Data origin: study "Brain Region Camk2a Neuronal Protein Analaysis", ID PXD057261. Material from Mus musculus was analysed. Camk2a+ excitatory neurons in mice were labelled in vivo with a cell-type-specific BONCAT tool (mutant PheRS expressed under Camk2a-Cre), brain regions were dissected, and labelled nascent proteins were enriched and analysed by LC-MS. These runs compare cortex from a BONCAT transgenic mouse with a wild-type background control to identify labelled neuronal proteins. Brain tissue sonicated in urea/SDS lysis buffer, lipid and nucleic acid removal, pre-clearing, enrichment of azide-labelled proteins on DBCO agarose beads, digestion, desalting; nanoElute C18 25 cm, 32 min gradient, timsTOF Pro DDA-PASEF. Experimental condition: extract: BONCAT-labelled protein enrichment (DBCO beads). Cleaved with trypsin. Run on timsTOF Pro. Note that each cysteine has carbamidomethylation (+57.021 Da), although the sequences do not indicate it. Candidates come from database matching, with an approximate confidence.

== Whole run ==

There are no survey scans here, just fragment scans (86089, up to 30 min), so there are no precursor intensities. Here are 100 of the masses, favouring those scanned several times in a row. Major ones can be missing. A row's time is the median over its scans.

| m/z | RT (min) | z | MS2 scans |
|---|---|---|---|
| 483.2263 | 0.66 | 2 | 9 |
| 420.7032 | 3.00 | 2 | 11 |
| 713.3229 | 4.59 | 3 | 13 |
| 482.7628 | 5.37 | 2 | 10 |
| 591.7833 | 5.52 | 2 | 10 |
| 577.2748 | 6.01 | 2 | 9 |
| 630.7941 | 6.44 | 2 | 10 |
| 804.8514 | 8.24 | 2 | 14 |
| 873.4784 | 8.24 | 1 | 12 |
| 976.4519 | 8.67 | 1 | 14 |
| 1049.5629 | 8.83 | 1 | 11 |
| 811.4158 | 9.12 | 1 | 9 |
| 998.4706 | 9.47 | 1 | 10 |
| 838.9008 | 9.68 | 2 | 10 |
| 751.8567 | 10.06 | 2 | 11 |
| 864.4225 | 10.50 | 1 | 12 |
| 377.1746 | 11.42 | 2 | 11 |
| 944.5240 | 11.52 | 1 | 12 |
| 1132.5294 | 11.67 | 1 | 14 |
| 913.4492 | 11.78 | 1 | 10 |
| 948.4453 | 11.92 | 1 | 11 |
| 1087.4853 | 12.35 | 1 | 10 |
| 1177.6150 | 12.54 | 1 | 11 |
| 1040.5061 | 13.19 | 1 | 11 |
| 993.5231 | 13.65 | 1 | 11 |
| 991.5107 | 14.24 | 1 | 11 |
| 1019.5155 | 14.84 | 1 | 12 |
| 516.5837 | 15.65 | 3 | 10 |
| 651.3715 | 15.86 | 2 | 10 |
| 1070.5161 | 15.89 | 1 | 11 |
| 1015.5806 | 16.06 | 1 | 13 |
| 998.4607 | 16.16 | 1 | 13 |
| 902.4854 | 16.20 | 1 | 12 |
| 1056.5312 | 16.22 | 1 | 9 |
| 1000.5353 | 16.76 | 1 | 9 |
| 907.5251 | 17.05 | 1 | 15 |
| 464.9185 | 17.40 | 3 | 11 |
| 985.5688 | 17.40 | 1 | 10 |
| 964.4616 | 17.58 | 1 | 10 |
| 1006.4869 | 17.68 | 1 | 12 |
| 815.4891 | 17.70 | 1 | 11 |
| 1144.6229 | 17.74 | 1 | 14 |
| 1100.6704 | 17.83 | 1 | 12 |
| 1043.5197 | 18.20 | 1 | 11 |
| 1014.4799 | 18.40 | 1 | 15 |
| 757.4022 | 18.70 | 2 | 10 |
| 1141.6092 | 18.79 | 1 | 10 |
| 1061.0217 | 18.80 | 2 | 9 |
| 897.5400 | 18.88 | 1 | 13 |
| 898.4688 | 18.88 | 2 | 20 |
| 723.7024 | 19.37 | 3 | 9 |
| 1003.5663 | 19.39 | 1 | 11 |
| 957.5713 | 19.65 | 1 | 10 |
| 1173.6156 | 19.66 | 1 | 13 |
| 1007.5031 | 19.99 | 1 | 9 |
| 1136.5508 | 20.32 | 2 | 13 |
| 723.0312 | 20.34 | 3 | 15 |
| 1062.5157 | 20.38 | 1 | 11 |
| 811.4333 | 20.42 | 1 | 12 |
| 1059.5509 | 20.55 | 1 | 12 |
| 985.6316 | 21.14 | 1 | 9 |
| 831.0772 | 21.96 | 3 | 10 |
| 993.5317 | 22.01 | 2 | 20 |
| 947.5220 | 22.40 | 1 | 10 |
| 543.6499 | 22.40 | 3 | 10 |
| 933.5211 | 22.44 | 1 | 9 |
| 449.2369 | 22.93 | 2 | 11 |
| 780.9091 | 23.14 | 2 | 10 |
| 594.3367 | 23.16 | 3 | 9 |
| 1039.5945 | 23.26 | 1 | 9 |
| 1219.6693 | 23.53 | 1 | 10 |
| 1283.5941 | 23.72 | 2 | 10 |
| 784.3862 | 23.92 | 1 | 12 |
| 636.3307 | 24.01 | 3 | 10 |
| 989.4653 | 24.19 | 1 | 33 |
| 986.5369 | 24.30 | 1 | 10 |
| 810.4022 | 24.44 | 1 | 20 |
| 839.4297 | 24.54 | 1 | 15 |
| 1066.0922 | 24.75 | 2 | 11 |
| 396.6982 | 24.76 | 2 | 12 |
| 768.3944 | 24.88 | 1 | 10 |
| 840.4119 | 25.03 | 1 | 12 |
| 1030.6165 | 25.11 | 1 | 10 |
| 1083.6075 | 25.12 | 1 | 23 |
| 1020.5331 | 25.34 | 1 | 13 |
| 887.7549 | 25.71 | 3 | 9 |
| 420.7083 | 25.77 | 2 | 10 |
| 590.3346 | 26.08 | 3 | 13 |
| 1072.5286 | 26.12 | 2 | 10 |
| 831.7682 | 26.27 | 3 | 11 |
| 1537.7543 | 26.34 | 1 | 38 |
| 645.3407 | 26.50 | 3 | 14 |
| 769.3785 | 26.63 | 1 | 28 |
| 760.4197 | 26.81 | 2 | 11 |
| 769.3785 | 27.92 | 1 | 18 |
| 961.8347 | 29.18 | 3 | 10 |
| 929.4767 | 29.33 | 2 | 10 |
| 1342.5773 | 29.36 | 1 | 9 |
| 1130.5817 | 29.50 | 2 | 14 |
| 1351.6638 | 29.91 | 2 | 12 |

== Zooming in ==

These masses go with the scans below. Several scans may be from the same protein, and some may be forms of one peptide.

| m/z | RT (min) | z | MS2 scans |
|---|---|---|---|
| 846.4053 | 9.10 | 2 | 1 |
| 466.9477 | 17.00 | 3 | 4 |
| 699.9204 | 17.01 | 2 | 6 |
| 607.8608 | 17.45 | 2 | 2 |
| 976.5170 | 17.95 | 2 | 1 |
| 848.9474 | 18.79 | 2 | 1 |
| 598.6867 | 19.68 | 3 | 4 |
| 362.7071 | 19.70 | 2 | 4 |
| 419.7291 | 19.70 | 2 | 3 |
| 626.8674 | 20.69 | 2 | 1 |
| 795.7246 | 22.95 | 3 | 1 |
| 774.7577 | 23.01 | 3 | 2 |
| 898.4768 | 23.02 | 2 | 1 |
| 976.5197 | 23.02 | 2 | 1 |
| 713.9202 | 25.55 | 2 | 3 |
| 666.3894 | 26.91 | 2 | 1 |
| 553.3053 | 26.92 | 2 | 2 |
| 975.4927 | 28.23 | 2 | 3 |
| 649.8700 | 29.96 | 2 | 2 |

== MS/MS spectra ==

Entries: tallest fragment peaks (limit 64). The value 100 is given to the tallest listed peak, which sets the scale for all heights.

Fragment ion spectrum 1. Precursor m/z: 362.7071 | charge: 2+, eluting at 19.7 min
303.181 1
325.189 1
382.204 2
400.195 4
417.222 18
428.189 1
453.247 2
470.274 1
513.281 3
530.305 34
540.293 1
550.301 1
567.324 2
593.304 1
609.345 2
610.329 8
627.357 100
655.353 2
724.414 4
Sequence: PPLNGAR
P(correct): 99%
From: Aspartate aminotransferase, mitochondrial (Got2, P05202)
Assignments: 303.181 y3+ | 325.189 internal PLN | 400.195 y4-NH3+ | 417.222 y4+ | 453.247 internal PLNGA | 513.281 y5-NH3+ | 530.305 y5+ | 550.301 b6+ | 610.329 y6-NH3+ | 627.357 y6+ | 724.414 p+

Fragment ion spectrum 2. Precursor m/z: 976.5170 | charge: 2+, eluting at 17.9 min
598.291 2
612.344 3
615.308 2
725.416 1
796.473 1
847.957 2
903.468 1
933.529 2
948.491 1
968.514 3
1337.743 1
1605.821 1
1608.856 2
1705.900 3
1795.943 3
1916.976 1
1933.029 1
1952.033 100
Sequence: GVTSGNVGYLAHAIHQVTK
P(correct): 99%
From: Aspartate aminotransferase, mitochondrial (Got2, P05202)
Assignments: 598.291 b7-NH3+ | 612.344 y5+ | 615.308 b7+ | 725.416 y6+ | 796.473 y7+ | 847.957 y16++ | 903.468 b18++ | 933.529 y8+ | 948.491 b10+ | 1337.743 y12+ | 1605.821 b16+ | 1795.943 y17+ | 1952.033 p+

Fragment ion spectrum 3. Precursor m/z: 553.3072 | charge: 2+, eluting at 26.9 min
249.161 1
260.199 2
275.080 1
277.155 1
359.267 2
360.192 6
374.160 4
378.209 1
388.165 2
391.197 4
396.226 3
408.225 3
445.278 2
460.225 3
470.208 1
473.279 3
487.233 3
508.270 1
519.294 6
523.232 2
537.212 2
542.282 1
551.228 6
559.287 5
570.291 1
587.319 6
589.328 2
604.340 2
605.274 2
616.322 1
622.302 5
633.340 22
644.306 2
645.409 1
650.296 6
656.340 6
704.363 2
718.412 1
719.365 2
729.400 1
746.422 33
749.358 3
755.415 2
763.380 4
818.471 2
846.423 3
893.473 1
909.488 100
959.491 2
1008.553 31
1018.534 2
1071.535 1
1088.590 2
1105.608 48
Sequence: PVYLNCVLK
P(correct): 99%
From: SEC24 homolog C, COPII coat complex component (Sec24c, G3X972)
Assignments: 249.161 internal YL-CO | 260.199 y2+ | 275.080 internal NC | 277.155 internal YL | 359.267 y3+ | 360.192 b3+ | 388.165 internal LNC | 391.197 internal YLN | 445.278 a4+ | 473.279 b4+ | 487.233 internal LNCV | 519.294 y4+ | 551.228 internal YLNC | 570.291 b5-NH3+ | 587.319 b5+ | 616.322 y5-NH3+ | 633.340 y5+ | 729.400 y6-NH3+ | 746.422 y6+ | 846.423 b7+ | 909.488 y7+ | 959.491 b8+ | 1008.553 y8+ | 1105.608 p+

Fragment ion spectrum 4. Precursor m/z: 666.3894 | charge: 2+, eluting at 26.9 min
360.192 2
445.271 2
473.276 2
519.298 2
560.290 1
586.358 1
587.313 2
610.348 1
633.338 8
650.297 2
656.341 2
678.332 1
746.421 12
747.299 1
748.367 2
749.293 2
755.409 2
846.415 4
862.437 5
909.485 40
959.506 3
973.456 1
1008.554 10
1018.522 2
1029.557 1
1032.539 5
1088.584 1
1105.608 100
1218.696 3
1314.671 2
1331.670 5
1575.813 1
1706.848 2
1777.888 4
Relative to scan 3, this peptide measures about 226.16 Da heavier. The peaks in common include that scan's y4+, y5+, y6+, y7+ and y8+. Shifted by that mass: that scan's b3+ to 586.358 (b5+ here).
Sequence: LLPVYLNCVLK
P(correct): 99%
From: SEC24 homolog C, COPII coat complex component (Sec24c, G3X972)
Assignments: 360.192 internal PVY | 473.276 internal LPVY | 519.298 y4+ | 586.358 b5+ | 633.338 y5+ | 746.421 y6+ | 909.485 y7+ | 1008.554 y8+ | 1088.584 y9-NH3+ | 1105.608 y9+ | 1218.696 y10+

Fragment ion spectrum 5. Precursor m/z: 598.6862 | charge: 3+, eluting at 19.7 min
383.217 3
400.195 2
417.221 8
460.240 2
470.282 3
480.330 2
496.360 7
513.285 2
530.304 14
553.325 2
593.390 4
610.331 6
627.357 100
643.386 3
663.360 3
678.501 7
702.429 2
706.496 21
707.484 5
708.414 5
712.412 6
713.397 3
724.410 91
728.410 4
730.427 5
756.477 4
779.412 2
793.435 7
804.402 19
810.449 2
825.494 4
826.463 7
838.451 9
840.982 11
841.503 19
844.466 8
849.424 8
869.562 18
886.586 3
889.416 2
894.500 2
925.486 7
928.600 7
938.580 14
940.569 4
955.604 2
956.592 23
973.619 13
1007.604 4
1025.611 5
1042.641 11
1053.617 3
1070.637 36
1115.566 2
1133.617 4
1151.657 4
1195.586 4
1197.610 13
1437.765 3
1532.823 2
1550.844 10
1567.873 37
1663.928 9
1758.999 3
Against scan 1, this peptide measures about 1069.64 Da heavier. The peaks in common include that scan's y4+, y5+ and y6+.
Sequence: ILIRPLYSNPPLNGAR
P(correct): 99%
From: Aspartate aminotransferase, mitochondrial (Got2, P05202)
Assignments: 400.195 y4-NH3+ | 417.221 y4+ | 470.282 b8-NH3++ | 480.330 internal LIRP | 496.360 b4+ | 530.304 y5+ | 610.331 y6-NH3+ | 627.357 y6+ | 678.501 a6+ | 706.496 b6+ | 724.410 y7+ | 838.451 y8+ | 840.982 y15++ | 869.562 b7+ | 925.486 y9+ | 928.600 a8+ | 938.580 b8-H2O+ | 956.592 b8+ | 1042.641 a9+ | 1053.617 b9-NH3+ | 1070.637 b9+ | 1437.765 y13-NH3+ | 1550.844 y14-NH3+ | 1567.873 y14+ | 1663.928 y15-NH3+

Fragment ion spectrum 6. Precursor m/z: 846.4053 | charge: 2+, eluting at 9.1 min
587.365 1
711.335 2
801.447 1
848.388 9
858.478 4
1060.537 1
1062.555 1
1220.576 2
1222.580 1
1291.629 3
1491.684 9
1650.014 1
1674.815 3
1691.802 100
Sequence: SLAEACSDGDVNAVRK
P(correct): 90%
From: Ankyrin repeat and KH domain containing 1 (Ankhd1, E9PUR0)
Assignments: 587.365 y5+ | 801.447 y7+ | 858.478 y8+ | 1060.537 y10+ | 1220.576 y11+ | 1291.629 y12+ | 1491.684 y14+ | 1691.802 p+

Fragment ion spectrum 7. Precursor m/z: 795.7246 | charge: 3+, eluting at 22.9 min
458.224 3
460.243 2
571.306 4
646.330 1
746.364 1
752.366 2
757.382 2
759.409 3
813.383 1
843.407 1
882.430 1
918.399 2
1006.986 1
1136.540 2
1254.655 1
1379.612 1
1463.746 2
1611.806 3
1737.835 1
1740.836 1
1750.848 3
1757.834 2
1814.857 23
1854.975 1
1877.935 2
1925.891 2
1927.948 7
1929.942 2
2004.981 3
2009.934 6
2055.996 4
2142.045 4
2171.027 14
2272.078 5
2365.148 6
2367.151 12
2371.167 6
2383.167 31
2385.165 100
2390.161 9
Sequence: ITDQIGM(+15.99)FCFTGLKPEQVER
P(correct): 90%
From: Aspartate aminotransferase, mitochondrial (Got2, P05202)
Assignments: 458.224 b4+ | 571.306 b5+ | 757.382 y6+ | 1136.540 y19++ | 1750.848 y15-CH4SO+ | 1757.834 y14+ | 1814.857 y15+ | 1927.948 y16+ | 2055.996 y17+ | 2171.027 y18+ | 2272.078 y19+ | 2385.165 p+

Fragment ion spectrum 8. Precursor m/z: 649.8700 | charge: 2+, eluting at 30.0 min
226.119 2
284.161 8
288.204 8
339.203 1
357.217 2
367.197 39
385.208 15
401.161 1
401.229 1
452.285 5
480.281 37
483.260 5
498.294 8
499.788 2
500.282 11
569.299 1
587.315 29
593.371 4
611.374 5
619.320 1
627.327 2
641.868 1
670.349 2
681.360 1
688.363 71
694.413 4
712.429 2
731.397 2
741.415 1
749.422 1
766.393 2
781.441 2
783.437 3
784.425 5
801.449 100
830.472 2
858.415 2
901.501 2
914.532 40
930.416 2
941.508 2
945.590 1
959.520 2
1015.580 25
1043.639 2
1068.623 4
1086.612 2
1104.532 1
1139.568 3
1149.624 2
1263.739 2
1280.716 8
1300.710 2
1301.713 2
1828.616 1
Sequence: (+27.99)-IAATILTSPDLR
P(correct): 90%
From: Aspartate aminotransferase, mitochondrial (Got2, P05202)
Assignments: 284.161 b3+ | 288.204 y2+ | 367.197 b4-H2O+ | 385.208 b4+ | 401.229 y7++ | 480.281 b5-H2O+ | 483.260 y4-NH3+ | 498.294 b5+ | 500.282 y4+ | 569.299 y5-H2O+ | 587.315 y5+ | 593.371 b6-H2O+ | 611.374 b6+ | 670.349 y6-H2O+ | 688.363 y6+ | 694.413 b7-H2O+ | 712.429 b7+ | 781.441 b8-H2O+ | 783.437 y7-H2O+ | 784.425 y7-NH3+ | 801.449 y7+ | 914.532 y8+ | 1015.580 y9+ | 1086.612 y10+

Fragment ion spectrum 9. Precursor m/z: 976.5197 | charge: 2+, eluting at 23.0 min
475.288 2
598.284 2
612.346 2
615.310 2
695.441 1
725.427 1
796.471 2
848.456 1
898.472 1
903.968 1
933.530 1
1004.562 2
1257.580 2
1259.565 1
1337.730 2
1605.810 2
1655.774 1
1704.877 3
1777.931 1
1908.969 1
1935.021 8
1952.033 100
The same precursor as scan 2, but 5 min later. The peaks in common include scan 2's b7+, b16+, y5+, y6+, y7+, y8+ and y12+.
Sequence: GVTSGNVGYLAHAIHQVTK
P(correct): 99%
From: Aspartate aminotransferase, mitochondrial (Got2, P05202)
Assignments: 475.288 y4+ | 598.284 b7-NH3+ | 612.346 y5+ | 615.310 b7+ | 725.427 y6+ | 796.471 y7+ | 898.472 y17++ | 933.530 y8+ | 1004.562 y9+ | 1337.730 y12+ | 1605.810 b16+ | 1704.877 b17+ | 1777.931 y17-H2O+ | 1952.033 p+

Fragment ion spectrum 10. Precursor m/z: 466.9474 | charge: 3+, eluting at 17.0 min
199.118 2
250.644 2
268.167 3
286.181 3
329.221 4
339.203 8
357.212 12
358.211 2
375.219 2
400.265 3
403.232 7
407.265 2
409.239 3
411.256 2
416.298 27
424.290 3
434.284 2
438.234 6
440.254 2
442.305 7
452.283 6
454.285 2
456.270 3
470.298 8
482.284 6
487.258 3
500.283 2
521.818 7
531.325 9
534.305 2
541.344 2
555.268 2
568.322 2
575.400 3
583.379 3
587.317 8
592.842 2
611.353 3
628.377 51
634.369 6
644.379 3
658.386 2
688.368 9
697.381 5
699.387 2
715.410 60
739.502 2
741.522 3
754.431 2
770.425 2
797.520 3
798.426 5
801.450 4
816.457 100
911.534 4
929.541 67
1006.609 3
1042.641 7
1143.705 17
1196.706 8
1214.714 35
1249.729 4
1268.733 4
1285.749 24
Sequence: IAATILTSPDLRK
P(correct): 99%
From: Aspartate aminotransferase, mitochondrial (Got2, P05202)
Assignments: 329.221 a4+ | 339.203 b4-H2O+ | 357.212 b4+ | 358.211 y6++ | 416.298 y3+ | 442.305 a5+ | 452.283 b5-H2O+ | 456.270 y8-H2O++ | 470.298 b5+ | 521.818 y9++ | 531.325 y4+ | 583.379 b6+ | 611.353 y5-NH3+ | 628.377 y5+ | 634.369 y12-H2O++ | 715.410 y6+ | 816.457 y7+ | 911.534 y8-H2O+ | 929.541 y8+ | 1196.706 y11-H2O+ | 1214.714 y11+ | 1285.749 y12+

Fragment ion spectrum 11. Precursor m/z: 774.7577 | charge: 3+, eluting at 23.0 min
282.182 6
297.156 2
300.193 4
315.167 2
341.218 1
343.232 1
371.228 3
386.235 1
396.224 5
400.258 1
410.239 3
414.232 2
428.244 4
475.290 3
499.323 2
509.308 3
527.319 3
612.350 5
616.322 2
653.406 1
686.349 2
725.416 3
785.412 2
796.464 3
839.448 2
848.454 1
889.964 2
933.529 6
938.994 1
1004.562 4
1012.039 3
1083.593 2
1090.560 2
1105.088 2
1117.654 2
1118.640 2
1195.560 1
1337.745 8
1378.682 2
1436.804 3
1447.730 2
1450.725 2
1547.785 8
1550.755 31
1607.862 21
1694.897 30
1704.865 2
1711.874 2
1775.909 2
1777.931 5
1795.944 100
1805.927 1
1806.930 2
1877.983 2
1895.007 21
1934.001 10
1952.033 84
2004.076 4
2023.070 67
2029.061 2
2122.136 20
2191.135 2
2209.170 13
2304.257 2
Against scan 9, the neutral mass is about 370.23 Da heavier. The peaks in common include that scan's y4+, y5+, y7+, y8+ and y9+.
Sequence: ISVAGVTSGNVGYLAHAIHQVTK
P(correct): 99%
From: Aspartate aminotransferase, mitochondrial (Got2, P05202)
Assignments: 282.182 b3-H2O+ | 300.193 b3+ | 315.167 internal SVAG | 343.232 a4+ | 371.228 b4+ | 410.239 b5-H2O+ | 475.290 y4+ | 499.323 a6+ | 509.308 b6-H2O+ | 527.319 b6+ | 612.350 y5+ | 796.464 y7+ | 889.964 y17-NH3++ | 933.529 y8+ | 1004.562 y9+ | 1012.039 y20++ | 1105.088 y22++ | 1117.654 y10+ | 1436.804 y13+ | 1607.862 y15+ | 1694.897 y16+ | 1777.931 y17-H2O+ | 1795.944 y17+ | 1877.983 y18-NH3+ | 1895.007 y18+ | 1952.033 y19+ | 2023.070 y20+ | 2122.136 y21+ | 2209.170 y22+

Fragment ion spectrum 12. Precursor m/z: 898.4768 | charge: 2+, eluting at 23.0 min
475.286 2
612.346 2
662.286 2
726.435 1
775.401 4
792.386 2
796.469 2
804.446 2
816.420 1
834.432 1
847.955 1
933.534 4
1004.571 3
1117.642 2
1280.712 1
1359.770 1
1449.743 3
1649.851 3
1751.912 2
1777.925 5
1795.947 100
Against scan 2, this peptide measures about 156.08 Da lighter. The peaks in common include scan 2's y5+, y7+, y8+ and y16++. Shifted by that mass: scan 2's b16+ to 1449.743 (b14+ here).
Sequence: TSGNVGYLAHAIHQVTK
P(correct): 99%
From: Aspartate aminotransferase, mitochondrial (Got2, P05202)
Assignments: 475.286 y4+ | 612.346 y5+ | 662.286 b7-NH3+ | 792.386 b8+ | 796.469 y7+ | 804.446 y15++ | 816.420 b16-H2O++ | 847.955 y16++ | 933.534 y8+ | 1004.571 y9+ | 1117.642 y10+ | 1280.712 y11+ | 1449.743 b14+ | 1649.851 b16+ | 1795.947 p+

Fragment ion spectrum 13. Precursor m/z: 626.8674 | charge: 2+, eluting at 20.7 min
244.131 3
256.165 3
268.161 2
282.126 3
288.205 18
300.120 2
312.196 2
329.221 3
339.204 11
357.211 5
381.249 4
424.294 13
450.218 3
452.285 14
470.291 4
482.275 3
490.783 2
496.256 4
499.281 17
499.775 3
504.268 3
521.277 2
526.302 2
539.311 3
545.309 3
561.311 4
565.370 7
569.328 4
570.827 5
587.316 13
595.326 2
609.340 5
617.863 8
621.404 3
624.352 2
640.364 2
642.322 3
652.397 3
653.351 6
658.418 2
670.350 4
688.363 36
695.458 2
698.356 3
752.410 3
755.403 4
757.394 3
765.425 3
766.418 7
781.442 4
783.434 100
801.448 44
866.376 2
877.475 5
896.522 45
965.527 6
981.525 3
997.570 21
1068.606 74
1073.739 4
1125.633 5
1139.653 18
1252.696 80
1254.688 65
Sequence: none found

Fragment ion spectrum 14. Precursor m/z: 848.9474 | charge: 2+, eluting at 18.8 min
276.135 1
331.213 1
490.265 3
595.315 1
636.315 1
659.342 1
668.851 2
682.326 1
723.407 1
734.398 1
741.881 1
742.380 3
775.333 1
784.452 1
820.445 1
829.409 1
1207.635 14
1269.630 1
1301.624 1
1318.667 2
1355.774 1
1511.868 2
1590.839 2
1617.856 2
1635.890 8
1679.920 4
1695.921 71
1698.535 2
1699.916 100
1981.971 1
Sequence: TLFQPQTGTYQTLAK
P(correct): 60%
Alternative assignments: none of these 40%
From: SEC24 homolog C, COPII coat complex component (Sec24c, G3X972), if the peptide is right
Assignments: 490.265 b4+ | 595.315 y11-H2O++ | 659.342 y12-H2O++ | 723.407 y6+ | 741.881 y13++ | 1207.635 y11+ | 1318.667 y12-NH3+

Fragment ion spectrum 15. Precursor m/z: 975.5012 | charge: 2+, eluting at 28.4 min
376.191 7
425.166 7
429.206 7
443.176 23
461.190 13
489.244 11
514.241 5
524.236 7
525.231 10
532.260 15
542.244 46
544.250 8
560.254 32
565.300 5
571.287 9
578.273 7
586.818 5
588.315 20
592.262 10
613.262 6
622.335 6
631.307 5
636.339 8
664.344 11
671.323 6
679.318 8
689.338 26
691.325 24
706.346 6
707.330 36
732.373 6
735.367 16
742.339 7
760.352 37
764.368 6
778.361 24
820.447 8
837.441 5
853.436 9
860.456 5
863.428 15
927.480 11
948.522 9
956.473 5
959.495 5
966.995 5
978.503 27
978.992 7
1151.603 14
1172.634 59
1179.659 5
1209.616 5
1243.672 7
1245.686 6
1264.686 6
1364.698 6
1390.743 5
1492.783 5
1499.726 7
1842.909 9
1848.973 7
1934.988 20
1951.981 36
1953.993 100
Sequence: ETETVFAPVIQAGM(+15.99)EALK
P(correct): 90%
From: SEC24 homolog C, COPII coat complex component (Sec24c, G3X972)
Assignments: 443.176 b4-H2O+ | 461.190 b4+ | 532.260 a5+ | 542.244 b5-H2O+ | 560.254 b5+ | 586.818 y11++ | 622.335 y12++ | 664.344 y6+ | 707.330 b6+ | 735.367 y7+ | 760.352 b7-H2O+ | 778.361 b7+ | 860.456 y16++ | 863.428 y8+ | 956.473 b9-H2O+ | 959.495 y9-NH3+ | 966.995 p-NH3++ | 1172.634 y11+ | 1243.672 y12+ | 1390.743 y13+

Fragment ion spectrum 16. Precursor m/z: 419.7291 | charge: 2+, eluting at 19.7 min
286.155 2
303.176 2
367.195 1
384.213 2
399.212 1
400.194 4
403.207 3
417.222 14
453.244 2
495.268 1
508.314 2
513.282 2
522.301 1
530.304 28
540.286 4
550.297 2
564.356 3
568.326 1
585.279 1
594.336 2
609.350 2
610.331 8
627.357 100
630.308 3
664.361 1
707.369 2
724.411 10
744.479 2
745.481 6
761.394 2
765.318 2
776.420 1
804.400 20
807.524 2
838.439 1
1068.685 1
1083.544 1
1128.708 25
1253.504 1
Relative to scan 1, this peptide measures about 114.04 Da heavier. The peaks in common include scan 1's y3+, y4+, y5+ and y6+.
Sequence: NPPLNGAR
P(correct): 99%
From: Aspartate aminotransferase, mitochondrial (Got2, P05202)
Assignments: 286.155 y3-NH3+ | 303.176 y3+ | 399.212 y4-H2O+ | 400.194 y4-NH3+ | 417.222 y4+ | 453.244 internal PLNGA | 513.282 y5-NH3+ | 530.304 y5+ | 550.297 internal PPLNGA | 610.331 y6-NH3+ | 627.357 y6+ | 724.411 y7+

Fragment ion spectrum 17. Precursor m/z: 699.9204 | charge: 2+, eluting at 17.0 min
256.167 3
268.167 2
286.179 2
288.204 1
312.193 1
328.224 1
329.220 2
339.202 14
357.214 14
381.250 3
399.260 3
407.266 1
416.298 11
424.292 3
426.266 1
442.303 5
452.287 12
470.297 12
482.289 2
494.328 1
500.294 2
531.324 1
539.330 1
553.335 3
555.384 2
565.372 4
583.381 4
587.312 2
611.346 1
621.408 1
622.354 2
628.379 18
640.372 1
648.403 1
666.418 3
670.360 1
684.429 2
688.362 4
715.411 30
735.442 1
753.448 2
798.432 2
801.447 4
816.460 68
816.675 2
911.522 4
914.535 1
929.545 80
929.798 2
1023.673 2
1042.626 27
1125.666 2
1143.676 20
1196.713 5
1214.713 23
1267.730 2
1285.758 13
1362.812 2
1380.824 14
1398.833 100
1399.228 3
The same neutral mass as scan 10, at another charge and at about the same time. Shared peaks include scan 10's y3+, y4+, y5+, y6+, y7+, y8+, y11+ and y12+.
Sequence: IAATILTSPDLRK
P(correct): 99%
From: Aspartate aminotransferase, mitochondrial (Got2, P05202)
Assignments: 256.167 b3+ | 268.167 internal ATI-H2O | 286.179 internal ATI | 328.224 internal TIL | 329.220 a4+ | 339.202 b4-H2O+ | 357.214 b4+ | 399.260 internal ATIL | 416.298 y3+ | 442.303 a5+ | 452.287 b5-H2O+ | 470.297 b5+ | 531.324 y4+ | 555.384 a6+ | 565.372 b6-H2O+ | 583.381 b6+ | 611.346 y5-NH3+ | 628.379 y5+ | 666.418 b7-H2O+ | 684.429 b7+ | 715.411 y6+ | 753.448 b8-H2O+ | 816.460 y7+ | 911.522 y8-H2O+ | 929.545 y8+ | 1042.626 y9+ | 1125.666 y10-H2O+ | 1143.676 y10+ | 1196.713 y11-H2O+ | 1214.713 y11+ | 1267.730 y12-H2O+ | 1285.758 y12+ | 1398.833 p+

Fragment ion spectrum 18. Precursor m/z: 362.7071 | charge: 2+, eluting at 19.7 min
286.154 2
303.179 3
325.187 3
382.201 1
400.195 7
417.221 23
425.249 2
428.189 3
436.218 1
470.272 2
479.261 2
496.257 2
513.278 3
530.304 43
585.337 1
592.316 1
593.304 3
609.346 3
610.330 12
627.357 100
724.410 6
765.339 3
Same precursor as scan 1 and at about the same time. Recurring here: scan 1's y3+, y4+, y5+ and y6+.
Sequence: PPLNGAR
P(correct): 99%
From: Aspartate aminotransferase, mitochondrial (Got2, P05202)
Assignments: 286.154 y3-NH3+ | 303.179 y3+ | 325.187 internal PLN | 400.195 y4-NH3+ | 417.221 y4+ | 479.261 b5+ | 513.278 y5-NH3+ | 530.304 y5+ | 610.330 y6-NH3+ | 627.357 y6+ | 724.410 p+

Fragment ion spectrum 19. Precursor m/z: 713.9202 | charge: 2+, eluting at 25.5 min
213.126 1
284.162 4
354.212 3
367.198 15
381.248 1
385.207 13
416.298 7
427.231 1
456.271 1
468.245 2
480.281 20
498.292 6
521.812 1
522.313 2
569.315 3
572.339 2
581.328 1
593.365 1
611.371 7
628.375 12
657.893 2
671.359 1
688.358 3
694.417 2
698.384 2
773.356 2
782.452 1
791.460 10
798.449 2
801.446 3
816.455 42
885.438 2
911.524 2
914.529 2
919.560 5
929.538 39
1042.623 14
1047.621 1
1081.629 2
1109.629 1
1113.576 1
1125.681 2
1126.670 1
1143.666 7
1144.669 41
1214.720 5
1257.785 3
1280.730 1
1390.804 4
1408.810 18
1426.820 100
Relative to scan 17, the neutral mass is about 28.00 Da heavier. The peaks in common include that scan's y3+, y5+, y7+, y8+, y9+, y10+ and y11+. Moved by the same mass: scan 17's b3+ to 284.162, b4+ to 385.207, b5+ to 498.292, b6+ to 611.371.
Sequence: (+27.99)-IAATILTSPDLRK
P(correct): 85%
Alternative assignments: none of these 15%
From: Aspartate aminotransferase, mitochondrial (Got2, P05202)
Assignments: 213.126 b2+ | 284.162 b3+ | 367.198 b4-H2O+ | 385.207 b4+ | 416.298 y3+ | 456.271 y8-H2O++ | 480.281 b5-H2O+ | 498.292 b5+ | 521.812 y9++ | 572.339 y10++ | 593.365 b6-H2O+ | 611.371 b6+ | 628.375 y5+ | 694.417 b7-H2O+ | 698.384 y6-NH3+ | 798.449 y7-H2O+ | 816.455 y7+ | 911.524 y8-H2O+ | 929.538 y8+ | 1042.623 y9+ | 1143.666 y10+ | 1214.720 y11+ | 1280.730 b12+ | 1426.820 p+

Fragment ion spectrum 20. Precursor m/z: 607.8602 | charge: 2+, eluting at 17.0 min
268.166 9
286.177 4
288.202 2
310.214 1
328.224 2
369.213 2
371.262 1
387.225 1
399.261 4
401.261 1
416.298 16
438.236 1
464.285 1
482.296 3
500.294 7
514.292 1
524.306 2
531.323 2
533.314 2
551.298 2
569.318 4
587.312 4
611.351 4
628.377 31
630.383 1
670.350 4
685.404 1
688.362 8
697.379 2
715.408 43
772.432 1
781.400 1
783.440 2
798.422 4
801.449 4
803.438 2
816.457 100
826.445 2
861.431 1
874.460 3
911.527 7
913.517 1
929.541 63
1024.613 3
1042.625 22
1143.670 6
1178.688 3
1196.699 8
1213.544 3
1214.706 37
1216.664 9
Compared with scan 10, this peptide measures about 184.11 Da lighter. Shared peaks include that scan's y3+, y4+, y5+, y6+, y7+ and y8+. Moved by the same mass: that scan's b5+ to 286.177 (b3+ here), b6+ to 399.261 (b4+ here).
Sequence: ATILTSPDLRK
P(correct): 99%
From: Aspartate aminotransferase, mitochondrial (Got2, P05202)
Assignments: 268.166 b3-H2O+ | 286.177 b3+ | 310.214 internal TIL-H2O | 328.224 internal TIL | 371.262 a4+ | 399.261 b4+ | 416.298 y3+ | 482.296 b5-H2O+ | 531.323 y4+ | 611.351 y5-NH3+ | 628.377 y5+ | 715.408 y6+ | 816.457 y7+ | 911.527 y8-H2O+ | 929.541 y8+ | 1024.613 y9-H2O+ | 1042.625 y9+ | 1143.670 y10+ | 1214.706 p+

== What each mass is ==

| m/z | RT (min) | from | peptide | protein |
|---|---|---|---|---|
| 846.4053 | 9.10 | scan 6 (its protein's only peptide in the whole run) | SLAEACSDGDVNAVRK | Ankhd1 (rests on one peptide) |
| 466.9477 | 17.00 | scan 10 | IAATILTSPDLRK | Got2 |
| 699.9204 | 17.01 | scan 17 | IAATILTSPDLRK | Got2 |
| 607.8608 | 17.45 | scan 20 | ATILTSPDLRK | Got2 |
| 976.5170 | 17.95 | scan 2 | GVTSGNVGYLAHAIHQVTK | Got2 |
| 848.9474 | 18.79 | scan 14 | TLFQPQTGTYQTLAK (uncertain) | Sec24c, if the peptide is right |
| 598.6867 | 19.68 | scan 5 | ILIRPLYSNPPLNGAR | Got2 |
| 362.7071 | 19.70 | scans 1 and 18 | PPLNGAR | Got2 |
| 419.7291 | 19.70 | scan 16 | NPPLNGAR | Got2 |
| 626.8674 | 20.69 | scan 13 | no label | - |
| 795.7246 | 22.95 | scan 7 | ITDQIGM(+15.99)FCFTGLKPEQVER | Got2 |
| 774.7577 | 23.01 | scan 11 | ISVAGVTSGNVGYLAHAIHQVTK | Got2 |
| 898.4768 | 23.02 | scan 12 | TSGNVGYLAHAIHQVTK | Got2 |
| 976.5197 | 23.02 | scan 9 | GVTSGNVGYLAHAIHQVTK | Got2 |
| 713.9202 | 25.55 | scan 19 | (+27.99)-IAATILTSPDLRK | Got2 |
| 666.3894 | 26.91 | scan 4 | LLPVYLNCVLK | Sec24c |
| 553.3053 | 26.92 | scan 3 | PVYLNCVLK | Sec24c |
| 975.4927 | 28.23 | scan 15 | ETETVFAPVIQAGM(+15.99)EALK | Sec24c |
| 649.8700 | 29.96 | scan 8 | (+27.99)-IAATILTSPDLR | Got2 |

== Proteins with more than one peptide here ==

- Scans 1, 2, 5, 7, 8, 9, 10, 11, 12, 16, 17, 18, 19 and 20: 10 peptides of Aspartate aminotransferase, mitochondrial (Got2, P05202). These scans cover residues 310-338, 374-393 and 408-430 of its 430 residues.
- Scans 3, 4 and 15: 3 peptides of SEC24 homolog C, COPII coat complex component (Sec24c, G3X972). These scans cover residues 616-633 and 905-915 of its 1096 residues. Scan 14 may belong here too.